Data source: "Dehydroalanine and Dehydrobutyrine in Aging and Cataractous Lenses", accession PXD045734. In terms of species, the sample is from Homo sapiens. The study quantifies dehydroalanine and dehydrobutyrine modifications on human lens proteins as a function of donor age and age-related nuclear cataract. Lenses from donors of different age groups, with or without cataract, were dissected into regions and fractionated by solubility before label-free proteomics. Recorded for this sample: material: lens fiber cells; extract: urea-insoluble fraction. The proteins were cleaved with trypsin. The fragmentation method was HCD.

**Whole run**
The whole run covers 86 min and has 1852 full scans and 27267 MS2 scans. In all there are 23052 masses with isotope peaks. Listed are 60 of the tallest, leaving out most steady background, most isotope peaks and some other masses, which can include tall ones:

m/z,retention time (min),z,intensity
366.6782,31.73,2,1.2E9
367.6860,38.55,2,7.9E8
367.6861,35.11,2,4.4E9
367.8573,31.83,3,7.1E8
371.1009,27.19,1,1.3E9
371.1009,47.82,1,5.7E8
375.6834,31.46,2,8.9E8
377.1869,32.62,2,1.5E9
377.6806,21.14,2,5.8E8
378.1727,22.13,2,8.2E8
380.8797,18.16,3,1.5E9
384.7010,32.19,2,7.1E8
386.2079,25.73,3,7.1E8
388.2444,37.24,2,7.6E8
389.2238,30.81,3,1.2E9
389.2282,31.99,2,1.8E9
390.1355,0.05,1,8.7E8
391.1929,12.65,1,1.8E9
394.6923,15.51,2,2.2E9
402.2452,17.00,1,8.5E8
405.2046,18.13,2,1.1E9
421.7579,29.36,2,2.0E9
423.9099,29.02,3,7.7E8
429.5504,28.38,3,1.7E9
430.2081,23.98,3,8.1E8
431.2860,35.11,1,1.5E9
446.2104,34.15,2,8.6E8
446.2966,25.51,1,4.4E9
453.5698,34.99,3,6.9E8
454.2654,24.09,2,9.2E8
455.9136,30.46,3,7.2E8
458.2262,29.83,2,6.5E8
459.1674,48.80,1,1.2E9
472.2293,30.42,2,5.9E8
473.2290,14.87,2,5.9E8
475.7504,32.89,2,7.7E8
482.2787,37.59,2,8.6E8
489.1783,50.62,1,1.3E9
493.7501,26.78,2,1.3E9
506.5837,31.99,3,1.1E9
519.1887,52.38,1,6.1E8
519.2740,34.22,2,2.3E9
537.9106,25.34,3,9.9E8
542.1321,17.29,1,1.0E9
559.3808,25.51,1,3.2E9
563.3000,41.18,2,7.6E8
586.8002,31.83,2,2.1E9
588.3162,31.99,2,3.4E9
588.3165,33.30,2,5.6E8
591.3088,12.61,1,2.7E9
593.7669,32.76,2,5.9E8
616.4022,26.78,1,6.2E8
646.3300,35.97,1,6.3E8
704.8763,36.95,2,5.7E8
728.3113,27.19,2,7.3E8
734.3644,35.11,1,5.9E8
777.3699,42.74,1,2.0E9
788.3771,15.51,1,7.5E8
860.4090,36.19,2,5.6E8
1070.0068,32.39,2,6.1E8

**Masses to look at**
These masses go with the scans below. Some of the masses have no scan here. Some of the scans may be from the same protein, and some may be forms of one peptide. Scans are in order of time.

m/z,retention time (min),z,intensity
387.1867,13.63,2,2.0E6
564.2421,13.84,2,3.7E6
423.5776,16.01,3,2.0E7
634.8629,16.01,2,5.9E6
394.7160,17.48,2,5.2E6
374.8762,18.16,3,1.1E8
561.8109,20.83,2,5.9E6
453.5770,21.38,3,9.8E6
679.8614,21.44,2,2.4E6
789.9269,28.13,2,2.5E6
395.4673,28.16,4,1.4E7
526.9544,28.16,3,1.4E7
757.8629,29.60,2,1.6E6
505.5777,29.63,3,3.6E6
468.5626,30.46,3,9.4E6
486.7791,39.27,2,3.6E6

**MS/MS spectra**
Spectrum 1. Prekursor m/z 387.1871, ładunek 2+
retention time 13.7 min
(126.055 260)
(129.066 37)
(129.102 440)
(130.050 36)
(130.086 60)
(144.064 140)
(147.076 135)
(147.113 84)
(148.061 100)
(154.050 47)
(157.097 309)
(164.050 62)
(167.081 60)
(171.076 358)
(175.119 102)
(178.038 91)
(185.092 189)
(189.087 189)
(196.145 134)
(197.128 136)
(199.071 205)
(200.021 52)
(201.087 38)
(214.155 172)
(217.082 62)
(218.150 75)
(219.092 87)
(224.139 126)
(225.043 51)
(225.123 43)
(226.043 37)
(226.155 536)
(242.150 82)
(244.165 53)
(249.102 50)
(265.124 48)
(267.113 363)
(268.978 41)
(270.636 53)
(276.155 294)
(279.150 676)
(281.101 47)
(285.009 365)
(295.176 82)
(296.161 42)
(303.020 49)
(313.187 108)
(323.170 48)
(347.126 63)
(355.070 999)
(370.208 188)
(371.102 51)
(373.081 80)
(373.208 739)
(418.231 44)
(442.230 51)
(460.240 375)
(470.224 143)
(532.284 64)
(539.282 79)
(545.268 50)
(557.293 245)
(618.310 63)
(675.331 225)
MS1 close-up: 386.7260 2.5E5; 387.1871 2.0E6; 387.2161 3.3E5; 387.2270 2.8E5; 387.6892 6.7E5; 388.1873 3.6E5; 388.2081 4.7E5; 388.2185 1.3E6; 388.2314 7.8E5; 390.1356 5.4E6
Annotation: y1 +K (147.113), y2 +E (276.155), y3 +P (373.208), y5 +SP (557.293), y5^2 (279.150), b2 +ES (217.082), y1-18 (129.102), y1-17 (130.086), y5-18 (539.282), y5-17^2 (270.636), b2-18 (199.071), a2 (189.087)
Candidate: ESSPPEK - weak, 55% / ESPSPEK - very weak, 35%
Two adjacent residues could be the other way round.

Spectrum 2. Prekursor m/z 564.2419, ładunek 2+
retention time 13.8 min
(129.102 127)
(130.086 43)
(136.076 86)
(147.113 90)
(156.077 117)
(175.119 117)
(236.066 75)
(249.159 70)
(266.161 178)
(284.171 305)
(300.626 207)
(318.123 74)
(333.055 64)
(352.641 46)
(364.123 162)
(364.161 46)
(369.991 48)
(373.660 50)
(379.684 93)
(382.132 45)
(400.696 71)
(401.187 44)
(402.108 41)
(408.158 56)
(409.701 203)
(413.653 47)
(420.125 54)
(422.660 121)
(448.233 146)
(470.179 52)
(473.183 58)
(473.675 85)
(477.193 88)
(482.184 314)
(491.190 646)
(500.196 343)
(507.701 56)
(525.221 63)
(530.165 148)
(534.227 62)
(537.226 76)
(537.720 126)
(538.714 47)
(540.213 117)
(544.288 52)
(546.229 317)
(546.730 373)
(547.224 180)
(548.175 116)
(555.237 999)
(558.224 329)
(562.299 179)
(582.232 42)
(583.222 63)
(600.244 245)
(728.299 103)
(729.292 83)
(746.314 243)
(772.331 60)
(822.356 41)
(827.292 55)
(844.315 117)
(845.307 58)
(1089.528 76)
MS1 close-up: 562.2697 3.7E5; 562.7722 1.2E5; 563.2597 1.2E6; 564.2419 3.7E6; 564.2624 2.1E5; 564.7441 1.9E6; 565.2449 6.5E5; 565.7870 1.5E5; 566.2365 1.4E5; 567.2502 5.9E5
Annotation: none made
Candidate: unidentified

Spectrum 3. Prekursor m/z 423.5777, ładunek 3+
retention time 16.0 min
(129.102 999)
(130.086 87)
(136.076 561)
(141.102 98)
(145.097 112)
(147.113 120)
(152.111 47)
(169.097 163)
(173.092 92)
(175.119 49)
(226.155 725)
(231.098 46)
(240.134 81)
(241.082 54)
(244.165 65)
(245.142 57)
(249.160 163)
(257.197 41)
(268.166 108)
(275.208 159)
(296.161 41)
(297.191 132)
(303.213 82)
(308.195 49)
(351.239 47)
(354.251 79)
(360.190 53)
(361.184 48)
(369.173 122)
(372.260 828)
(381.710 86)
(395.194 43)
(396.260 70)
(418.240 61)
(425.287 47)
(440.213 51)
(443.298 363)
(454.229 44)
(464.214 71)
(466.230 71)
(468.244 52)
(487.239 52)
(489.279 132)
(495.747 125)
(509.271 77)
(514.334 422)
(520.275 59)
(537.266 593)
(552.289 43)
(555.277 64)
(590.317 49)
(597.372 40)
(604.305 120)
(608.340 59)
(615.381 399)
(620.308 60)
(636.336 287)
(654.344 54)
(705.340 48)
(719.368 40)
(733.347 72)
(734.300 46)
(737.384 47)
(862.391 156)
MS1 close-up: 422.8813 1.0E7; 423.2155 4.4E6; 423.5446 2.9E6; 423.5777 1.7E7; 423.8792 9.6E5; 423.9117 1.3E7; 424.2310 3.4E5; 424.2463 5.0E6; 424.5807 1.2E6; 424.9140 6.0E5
Annotation: y1 +K (147.113), y2 +K (275.208), y3 +P (372.260), y4 +A (443.298), y5 +A (514.334), y6 +T (615.381), y6^2 (308.195), b5 (555.277), b6 +V (654.344), y1-18 (129.102), y1-17 (130.086), y2-18 (257.197), y3-18 (354.251), y4-18 (425.287), y5-17^2 (249.160), y6-18 (597.372), b2-18 (241.082), b3-18 (369.173), b4-18 (466.230), b5-18 (537.266), b6-18 (636.336), b7-18 (737.384), a2 (231.098), int(PA-28) (141.102), int(TA-28) (145.097), int(PA) (169.097), int(TA) (173.092), int(KP) (226.155), int(AAP) (240.134), int(PAV) (268.166), int(KPA) (297.191), int(KPAV) (396.260)
Candidate: EEKPAVTAAPKK - very strong, 99%

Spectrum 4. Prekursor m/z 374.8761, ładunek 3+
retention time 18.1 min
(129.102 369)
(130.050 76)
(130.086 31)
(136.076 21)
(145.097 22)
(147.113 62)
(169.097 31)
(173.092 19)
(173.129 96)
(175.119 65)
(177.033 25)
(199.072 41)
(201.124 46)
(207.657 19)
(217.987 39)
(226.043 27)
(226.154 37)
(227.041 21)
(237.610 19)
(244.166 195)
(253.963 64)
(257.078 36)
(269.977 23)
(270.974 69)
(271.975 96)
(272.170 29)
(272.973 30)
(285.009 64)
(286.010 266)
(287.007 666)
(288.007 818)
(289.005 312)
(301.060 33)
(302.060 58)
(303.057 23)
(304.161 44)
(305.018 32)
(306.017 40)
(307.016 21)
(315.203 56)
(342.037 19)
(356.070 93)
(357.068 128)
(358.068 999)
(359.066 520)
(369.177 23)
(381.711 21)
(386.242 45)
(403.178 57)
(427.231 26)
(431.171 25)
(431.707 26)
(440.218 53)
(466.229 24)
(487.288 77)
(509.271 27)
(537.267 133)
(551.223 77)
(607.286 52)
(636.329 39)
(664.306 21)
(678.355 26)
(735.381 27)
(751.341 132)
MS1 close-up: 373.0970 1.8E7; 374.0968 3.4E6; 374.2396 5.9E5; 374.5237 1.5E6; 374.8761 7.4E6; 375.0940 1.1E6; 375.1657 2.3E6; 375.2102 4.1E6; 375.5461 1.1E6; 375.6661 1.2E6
Annotation: y1 +K (147.113), y2 +P (244.166), y3 +A (315.203), y4 +A (386.242), y5 +T (487.288), b3 +EE(-18.01)K (369.177), b4 +P (466.229), b5 +A (537.267), y1-18 (129.102), y1-17 (130.086), y2-18 (226.154), a5 (509.271)
Candidate: EE(-18.01)KPAVTAAPK - very weak, 20% / E(-18.01)EKPAVTAAPK - very weak, 15% / none of these - moderate, 65%
These differ only in where the modification sits.

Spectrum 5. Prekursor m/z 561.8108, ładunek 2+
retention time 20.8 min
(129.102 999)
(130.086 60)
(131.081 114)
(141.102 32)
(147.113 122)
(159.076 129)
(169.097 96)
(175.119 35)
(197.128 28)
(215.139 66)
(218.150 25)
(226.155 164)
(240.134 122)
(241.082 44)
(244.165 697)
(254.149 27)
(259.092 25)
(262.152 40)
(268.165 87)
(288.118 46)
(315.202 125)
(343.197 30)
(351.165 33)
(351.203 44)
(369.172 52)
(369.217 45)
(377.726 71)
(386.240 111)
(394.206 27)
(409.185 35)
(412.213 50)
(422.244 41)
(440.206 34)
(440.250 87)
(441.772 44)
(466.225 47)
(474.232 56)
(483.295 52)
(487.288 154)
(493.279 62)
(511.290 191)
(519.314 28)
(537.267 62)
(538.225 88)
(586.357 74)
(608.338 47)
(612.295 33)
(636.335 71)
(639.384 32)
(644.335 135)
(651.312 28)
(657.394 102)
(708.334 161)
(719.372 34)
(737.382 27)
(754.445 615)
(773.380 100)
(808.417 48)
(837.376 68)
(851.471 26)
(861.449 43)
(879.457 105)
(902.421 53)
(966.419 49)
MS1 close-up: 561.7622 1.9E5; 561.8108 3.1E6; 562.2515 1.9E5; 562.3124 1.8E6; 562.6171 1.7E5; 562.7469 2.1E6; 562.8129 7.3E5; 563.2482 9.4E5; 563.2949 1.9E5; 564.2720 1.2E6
Annotation: y1 +K (147.113), y2 +P (244.165), y3 +A (315.202), y4 +A (386.240), y5 +T (487.288), y6 +V (586.357), y7 +A (657.394), y8 +P (754.445), y8^2 (377.726), y9^2 +K (441.772), b2 +EE(-18.01) (241.082), b3 +K (369.172), b4 +P (466.225), b5 +A (537.267), b6 +V (636.335), b7 +T (737.382), b8 +A (808.417), b9 +A (879.457), y1-18 (129.102), y1-17 (130.086), y2-18 (226.155), y4-17 (369.217), y7-18 (639.384), b3-18 (351.165), b7-18 (719.372), b9-18 (861.449), a6 (608.338), int(PA-28) (141.102), int(PA) (169.097), int(E(-18.01)K) (240.134), int(PAV) (268.165), int(AVTA) (343.197), int(PAVTA) (440.250), int(PAVTAA) (511.290)
Candidate: EE(-18.01)KPAVTAAPK - weak, 45% / E(-18.01)EKPAVTAAPK - weak, 45%
These differ only in where the modification sits.

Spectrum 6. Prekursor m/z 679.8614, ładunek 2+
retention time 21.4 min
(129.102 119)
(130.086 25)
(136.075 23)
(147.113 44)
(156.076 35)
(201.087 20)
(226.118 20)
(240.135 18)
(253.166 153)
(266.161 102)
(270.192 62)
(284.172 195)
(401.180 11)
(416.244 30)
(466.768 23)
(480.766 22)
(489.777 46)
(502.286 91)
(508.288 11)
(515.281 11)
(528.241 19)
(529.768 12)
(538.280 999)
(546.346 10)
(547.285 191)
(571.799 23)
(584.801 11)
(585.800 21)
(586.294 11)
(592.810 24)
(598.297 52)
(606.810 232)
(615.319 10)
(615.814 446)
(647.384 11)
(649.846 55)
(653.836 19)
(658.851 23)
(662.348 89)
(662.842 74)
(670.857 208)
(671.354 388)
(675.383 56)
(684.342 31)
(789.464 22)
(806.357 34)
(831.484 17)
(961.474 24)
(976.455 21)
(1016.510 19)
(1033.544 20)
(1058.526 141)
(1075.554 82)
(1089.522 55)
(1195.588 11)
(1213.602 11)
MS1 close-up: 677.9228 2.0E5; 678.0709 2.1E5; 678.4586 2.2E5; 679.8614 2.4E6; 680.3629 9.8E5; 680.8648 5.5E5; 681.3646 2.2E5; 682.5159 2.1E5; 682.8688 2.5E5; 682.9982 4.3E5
Annotation: y1 +K (147.113), y2 +H (284.172), y4 +ED (528.241), y5 +R (684.342), y7 +YE (976.455), y8 +L (1089.522), b2 +LR (270.192), b5 +LYE (675.383), b6 +R (831.484), b6^2 (416.244), b7^2 +E (480.766), b8 +D (1075.554), b8^2 (538.280), b9^2 +H (606.810), y1-18 (129.102), y1-17 (130.086), y2-18 (266.161), b2-17 (253.166), b8-17 (1058.526), b8-17^2 (529.768), b9-17 (1195.588), b9-17^2 (598.297), a5 (647.384), precursor-18^2 (670.857), precursor-17^2 (671.354), int(RED) (401.180), immonium Y (136.075)
Candidate: LRLYEREDHK - very strong, 99%

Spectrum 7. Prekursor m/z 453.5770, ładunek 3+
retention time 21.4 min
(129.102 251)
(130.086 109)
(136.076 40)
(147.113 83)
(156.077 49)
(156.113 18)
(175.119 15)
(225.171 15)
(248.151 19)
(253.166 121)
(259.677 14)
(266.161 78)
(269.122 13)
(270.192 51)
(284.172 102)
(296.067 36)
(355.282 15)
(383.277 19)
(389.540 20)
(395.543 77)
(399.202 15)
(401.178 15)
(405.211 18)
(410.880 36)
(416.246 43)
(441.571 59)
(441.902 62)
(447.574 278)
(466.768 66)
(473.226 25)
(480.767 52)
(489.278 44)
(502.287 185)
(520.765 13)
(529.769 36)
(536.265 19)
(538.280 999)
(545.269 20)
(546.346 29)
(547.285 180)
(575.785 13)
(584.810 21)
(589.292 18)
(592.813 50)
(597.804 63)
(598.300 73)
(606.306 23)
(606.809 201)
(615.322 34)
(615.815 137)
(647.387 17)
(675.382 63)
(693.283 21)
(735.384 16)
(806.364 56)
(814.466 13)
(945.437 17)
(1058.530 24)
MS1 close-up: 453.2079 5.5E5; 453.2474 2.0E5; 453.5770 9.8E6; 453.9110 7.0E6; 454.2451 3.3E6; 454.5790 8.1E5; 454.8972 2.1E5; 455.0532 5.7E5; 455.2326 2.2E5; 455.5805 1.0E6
Same neutral mass as scan 6, at another charge and at about the same time. Recurring here: scan 6's b2, b5, b6^2, b7^2, b8^2, b9^2, y1 and y2.
Annotation: y1 +K (147.113), y2 +H (284.172), y3 +D (399.202), y8^2 (545.269), b2 +LR (270.192), b3 +L (383.277), b5 +YE (675.382), b6^2 +R (416.246), b7^2 +E (480.767), b8^2 +D (538.280), b9^2 +H (606.809), y1-18 (129.102), y1-17 (130.086), y2-18 (266.161), y8-18^2 (536.265), b2-17 (253.166), b8-17 (1058.530), b8-17^2 (529.769), b9-18^2 (597.804), b9-17^2 (598.300), a3 (355.282), a5 (647.387), precursor-18^3 (447.574), int(RED) (401.178), immonium Y (136.076)
Candidate: LRLYEREDHK - very strong, 99%

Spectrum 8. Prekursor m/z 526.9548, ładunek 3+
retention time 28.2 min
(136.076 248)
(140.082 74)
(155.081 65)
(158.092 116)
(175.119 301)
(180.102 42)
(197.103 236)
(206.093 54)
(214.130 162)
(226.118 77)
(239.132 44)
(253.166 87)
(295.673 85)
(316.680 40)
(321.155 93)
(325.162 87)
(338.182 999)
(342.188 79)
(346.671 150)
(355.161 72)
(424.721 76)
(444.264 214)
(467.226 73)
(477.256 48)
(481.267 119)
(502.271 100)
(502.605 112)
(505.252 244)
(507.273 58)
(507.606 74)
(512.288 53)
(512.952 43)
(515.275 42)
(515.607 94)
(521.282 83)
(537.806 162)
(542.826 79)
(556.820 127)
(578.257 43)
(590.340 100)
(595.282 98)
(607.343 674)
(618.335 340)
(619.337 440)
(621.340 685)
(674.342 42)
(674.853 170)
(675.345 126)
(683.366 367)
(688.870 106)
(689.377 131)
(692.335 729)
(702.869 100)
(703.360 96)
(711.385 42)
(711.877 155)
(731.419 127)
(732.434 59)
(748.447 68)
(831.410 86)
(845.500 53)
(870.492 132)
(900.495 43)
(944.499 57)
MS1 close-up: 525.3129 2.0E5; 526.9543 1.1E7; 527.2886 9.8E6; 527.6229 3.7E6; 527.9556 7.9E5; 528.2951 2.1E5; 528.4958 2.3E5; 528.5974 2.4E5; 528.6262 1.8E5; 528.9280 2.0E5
Annotation: y1 +R (175.119), y2 +Y (338.182), y3 +E (467.226), y4 +Q (595.282), y5 +P (692.335), y5^2 (346.671), y6^2 +R (424.721), y7^2 +L (481.267), y8^2 +L (537.806), y9^2 +Y (619.337), y10^2 +Q (683.366), b2 +GR (214.130), b3 +Q (342.188), b4 +Y (505.252), b5 +L (618.335), b6 +L (731.419), b7^2 +R (444.264), b9^2 +PQ (556.820), b10^2 +E (621.340), b11^2 +Y (702.869), y1-17 (158.092), y2-17 (321.155), y4-17 (578.257), y6-17 (831.410), y7-17 (944.499), y10-17^2 (674.853), b2-17 (197.103), b3-17 (325.162), b7-17 (870.492), a4 (477.256), a5 (590.340), precursor-17^3 (521.282), int(PQ) (226.118), int(PQE) (355.161), immonium Y (136.076)
Candidate: GRQYLLRPQEYR - very strong, 99%

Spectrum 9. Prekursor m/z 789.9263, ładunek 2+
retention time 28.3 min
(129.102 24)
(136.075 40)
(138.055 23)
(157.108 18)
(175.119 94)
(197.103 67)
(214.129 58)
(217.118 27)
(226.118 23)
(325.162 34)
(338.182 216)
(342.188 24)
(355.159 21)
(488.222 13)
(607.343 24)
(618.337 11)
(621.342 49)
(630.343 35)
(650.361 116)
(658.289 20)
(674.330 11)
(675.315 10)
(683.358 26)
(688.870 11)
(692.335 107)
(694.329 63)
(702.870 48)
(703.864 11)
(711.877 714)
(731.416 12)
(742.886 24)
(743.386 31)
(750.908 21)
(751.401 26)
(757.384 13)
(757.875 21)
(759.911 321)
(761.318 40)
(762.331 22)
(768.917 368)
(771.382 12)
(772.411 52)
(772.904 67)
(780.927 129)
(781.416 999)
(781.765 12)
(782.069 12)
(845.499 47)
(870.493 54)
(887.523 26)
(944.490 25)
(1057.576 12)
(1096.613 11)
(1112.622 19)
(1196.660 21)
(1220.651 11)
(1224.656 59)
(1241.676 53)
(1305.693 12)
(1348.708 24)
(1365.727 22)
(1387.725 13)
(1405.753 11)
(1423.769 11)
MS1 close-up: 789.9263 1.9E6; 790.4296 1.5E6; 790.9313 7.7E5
Same neutral mass as scan 8, in a different charge state and at about the same time. Recurring here: that scan's b5, b6, b10^2, b11^2, y1, y2, y5 and y10^2.
Annotation: y1 +R (175.119), y2 +Y (338.182), y5 +PQE (692.335), y10 (1365.727), y10^2 (683.358), b2 +GR (214.129), b3 +Q (342.188), b5 +YL (618.337), b6 +L (731.416), b7 +R (887.523), b9 +PQ (1112.622), b10 +E (1241.676), b10^2 (621.342), b11^2 +Y (702.870), y1-18 (157.108), y5-18 (674.330), y5-17 (675.315), y7-17 (944.490), y8-17 (1057.576), y9-17 (1220.651), y10-17 (1348.708), b2-17 (197.103), b3-17 (325.162), b4-17 (488.222), b7-17 (870.493), b10-17 (1224.656), b11-17 (1387.725), precursor-18^2 (780.927), precursor-17^2 (781.416), int(PQ) (226.118), int(PQE) (355.159), immonium Y (136.075)
Candidate: GRQYLLRPQEYR - very strong, 99%

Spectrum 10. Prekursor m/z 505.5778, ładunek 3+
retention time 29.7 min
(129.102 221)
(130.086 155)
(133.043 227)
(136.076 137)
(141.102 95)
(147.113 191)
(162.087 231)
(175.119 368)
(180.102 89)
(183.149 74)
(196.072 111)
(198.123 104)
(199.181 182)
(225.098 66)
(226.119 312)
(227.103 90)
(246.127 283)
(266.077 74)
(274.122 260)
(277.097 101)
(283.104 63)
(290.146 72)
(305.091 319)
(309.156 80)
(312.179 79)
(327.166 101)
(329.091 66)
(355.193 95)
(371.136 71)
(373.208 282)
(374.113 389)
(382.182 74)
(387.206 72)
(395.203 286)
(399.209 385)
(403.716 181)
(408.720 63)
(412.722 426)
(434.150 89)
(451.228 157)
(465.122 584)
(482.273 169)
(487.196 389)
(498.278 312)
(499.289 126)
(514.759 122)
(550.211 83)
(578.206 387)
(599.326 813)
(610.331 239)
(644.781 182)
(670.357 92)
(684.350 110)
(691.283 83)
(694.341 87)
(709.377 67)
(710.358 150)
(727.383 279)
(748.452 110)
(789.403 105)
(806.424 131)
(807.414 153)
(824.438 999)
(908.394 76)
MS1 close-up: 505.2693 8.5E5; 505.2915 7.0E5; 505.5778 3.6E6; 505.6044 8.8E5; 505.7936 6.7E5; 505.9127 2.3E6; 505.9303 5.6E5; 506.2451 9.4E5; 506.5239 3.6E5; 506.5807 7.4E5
Annotation: y1 +R (175.119), y2 +H (312.179), y3 +S (399.209), y4 +V (498.278), y5 +T (599.326), y6 +Q (727.383), y7 +P (824.438), y7^2 (412.722), b2 +(+57.02)-SC(+57.02) (305.091), b3 +C(+57.02) (465.122), b4 +L (578.206), b5 +I (691.283), y3-17 (382.182), y6-18 (709.377), y6-17 (710.358), y6-18^2 (355.193), y7-18 (806.424), y7-17 (807.414), y7-18^2 (403.716), a2 (277.097), a4 (550.211), int(PQ-28) (198.123), int(SH) (225.098), int(PQ) (226.119), int(C(+57.02)L-28) (246.127), int(C(+57.02)L) (274.122), int(PQT-18) (309.156), int(PQT) (327.166), int(C(+57.02)LI) (387.206), int(C(+57.02)C(+57.02)L) (434.150), immonium C(cam) (133.043)
Candidate: (+57.02)-SC(+57.02)C(+57.02)LIPQTVSHR - strong, 90%

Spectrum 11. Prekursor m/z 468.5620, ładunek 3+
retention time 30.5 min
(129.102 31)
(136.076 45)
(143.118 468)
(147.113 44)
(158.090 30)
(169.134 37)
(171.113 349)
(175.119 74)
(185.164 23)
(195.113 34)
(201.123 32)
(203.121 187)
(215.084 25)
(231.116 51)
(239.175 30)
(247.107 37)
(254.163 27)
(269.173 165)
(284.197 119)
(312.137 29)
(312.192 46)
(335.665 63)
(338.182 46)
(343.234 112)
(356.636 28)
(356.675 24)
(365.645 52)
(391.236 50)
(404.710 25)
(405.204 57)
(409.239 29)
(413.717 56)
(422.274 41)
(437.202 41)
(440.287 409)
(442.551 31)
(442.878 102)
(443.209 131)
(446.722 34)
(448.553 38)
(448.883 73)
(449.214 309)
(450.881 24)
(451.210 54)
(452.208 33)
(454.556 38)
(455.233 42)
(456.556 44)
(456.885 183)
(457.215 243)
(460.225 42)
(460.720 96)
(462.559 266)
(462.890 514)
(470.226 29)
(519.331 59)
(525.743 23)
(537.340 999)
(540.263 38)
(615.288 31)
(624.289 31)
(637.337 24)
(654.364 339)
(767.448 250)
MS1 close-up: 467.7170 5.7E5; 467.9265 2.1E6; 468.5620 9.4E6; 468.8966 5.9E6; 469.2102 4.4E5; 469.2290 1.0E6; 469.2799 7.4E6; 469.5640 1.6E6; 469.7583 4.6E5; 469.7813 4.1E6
Annotation: none made
Candidate: not identified

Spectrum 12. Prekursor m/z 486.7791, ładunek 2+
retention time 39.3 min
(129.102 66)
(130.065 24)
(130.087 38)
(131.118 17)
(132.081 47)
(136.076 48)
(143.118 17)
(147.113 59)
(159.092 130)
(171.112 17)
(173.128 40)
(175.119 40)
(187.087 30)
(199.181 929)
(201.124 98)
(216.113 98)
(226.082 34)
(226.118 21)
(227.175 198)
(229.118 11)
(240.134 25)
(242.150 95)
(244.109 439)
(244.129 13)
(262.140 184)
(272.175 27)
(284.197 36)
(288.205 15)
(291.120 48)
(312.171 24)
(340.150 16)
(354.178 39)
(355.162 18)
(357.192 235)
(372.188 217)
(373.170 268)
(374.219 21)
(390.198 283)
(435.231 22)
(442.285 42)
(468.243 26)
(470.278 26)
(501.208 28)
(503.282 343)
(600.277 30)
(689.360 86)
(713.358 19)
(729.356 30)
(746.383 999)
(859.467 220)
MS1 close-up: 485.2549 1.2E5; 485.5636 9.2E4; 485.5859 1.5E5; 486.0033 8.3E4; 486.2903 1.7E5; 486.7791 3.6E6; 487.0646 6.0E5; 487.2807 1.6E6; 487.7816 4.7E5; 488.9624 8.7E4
Annotation: y1 +K (147.113), y2 +N(+0.98) (262.140), y3 +Q (390.198), y4 +I (503.282), y5 +W (689.360), y6 +G (746.383), y7 +L (859.467), b2 +LL (227.175), b3 +G (284.197), b4 +W (470.278), y1-18 (129.102), y1-17 (130.087), y2-18 (244.129), y3-18 (372.188), y3-17 (373.170), y6-17 (729.356), a2 (199.181), int(LG-28) (143.118), int(LG) (171.112), int(GW-28) (216.113), int(IQ) (242.150), int(GW) (244.109), int(LGW) (357.192), immonium W (159.092)
Candidate: LLGWIQN(+0.98)K - very strong, 99%

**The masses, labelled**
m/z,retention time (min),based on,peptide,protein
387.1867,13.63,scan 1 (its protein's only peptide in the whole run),ESSPPEK (uncertain),"DNAJC16, if the peptide is right (rests on one peptide)"
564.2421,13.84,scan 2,unassigned,-
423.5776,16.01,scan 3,EEKPAVTAAPKK,CRYAB
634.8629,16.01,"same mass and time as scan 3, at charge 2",EEKPAVTAAPKK,CRYAB
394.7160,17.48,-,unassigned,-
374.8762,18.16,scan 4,EE(-18.01)KPAVTAAPK (only a guess),"CRYAB, if the peptide is right"
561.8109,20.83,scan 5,EE(-18.01)KPAVTAAPK (site uncertain),CRYAB
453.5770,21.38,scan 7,LRLYEREDHK,CRYGC
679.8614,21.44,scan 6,LRLYEREDHK,CRYGC
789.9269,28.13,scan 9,GRQYLLRPQEYR,CRYGC
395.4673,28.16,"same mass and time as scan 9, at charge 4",GRQYLLRPQEYR,CRYGC
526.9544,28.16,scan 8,GRQYLLRPQEYR,CRYGC
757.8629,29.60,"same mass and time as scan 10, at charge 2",(+57.02)-SC(+57.02)C(+57.02)LIPQTVSHR,CRYGC
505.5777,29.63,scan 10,(+57.02)-SC(+57.02)C(+57.02)LIPQTVSHR,CRYGC
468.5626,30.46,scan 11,unassigned,-
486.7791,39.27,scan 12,LLGWIQN(+0.98)K,FLNA (or a close relative)

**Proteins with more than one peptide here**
- Scans 3 and 5: 2 peptides of Alpha-crystallin B chain (CRYAB, P02511). These scans cover residues 164-175 of its 175 residues. Scan 4 may belong here too.
- Scans 6, 7, 8, 9 and 10: 3 peptides of Gamma-crystallin C (CRYGC, P07315). These scans cover residues 78-99 and 141-152 of its 174 residues.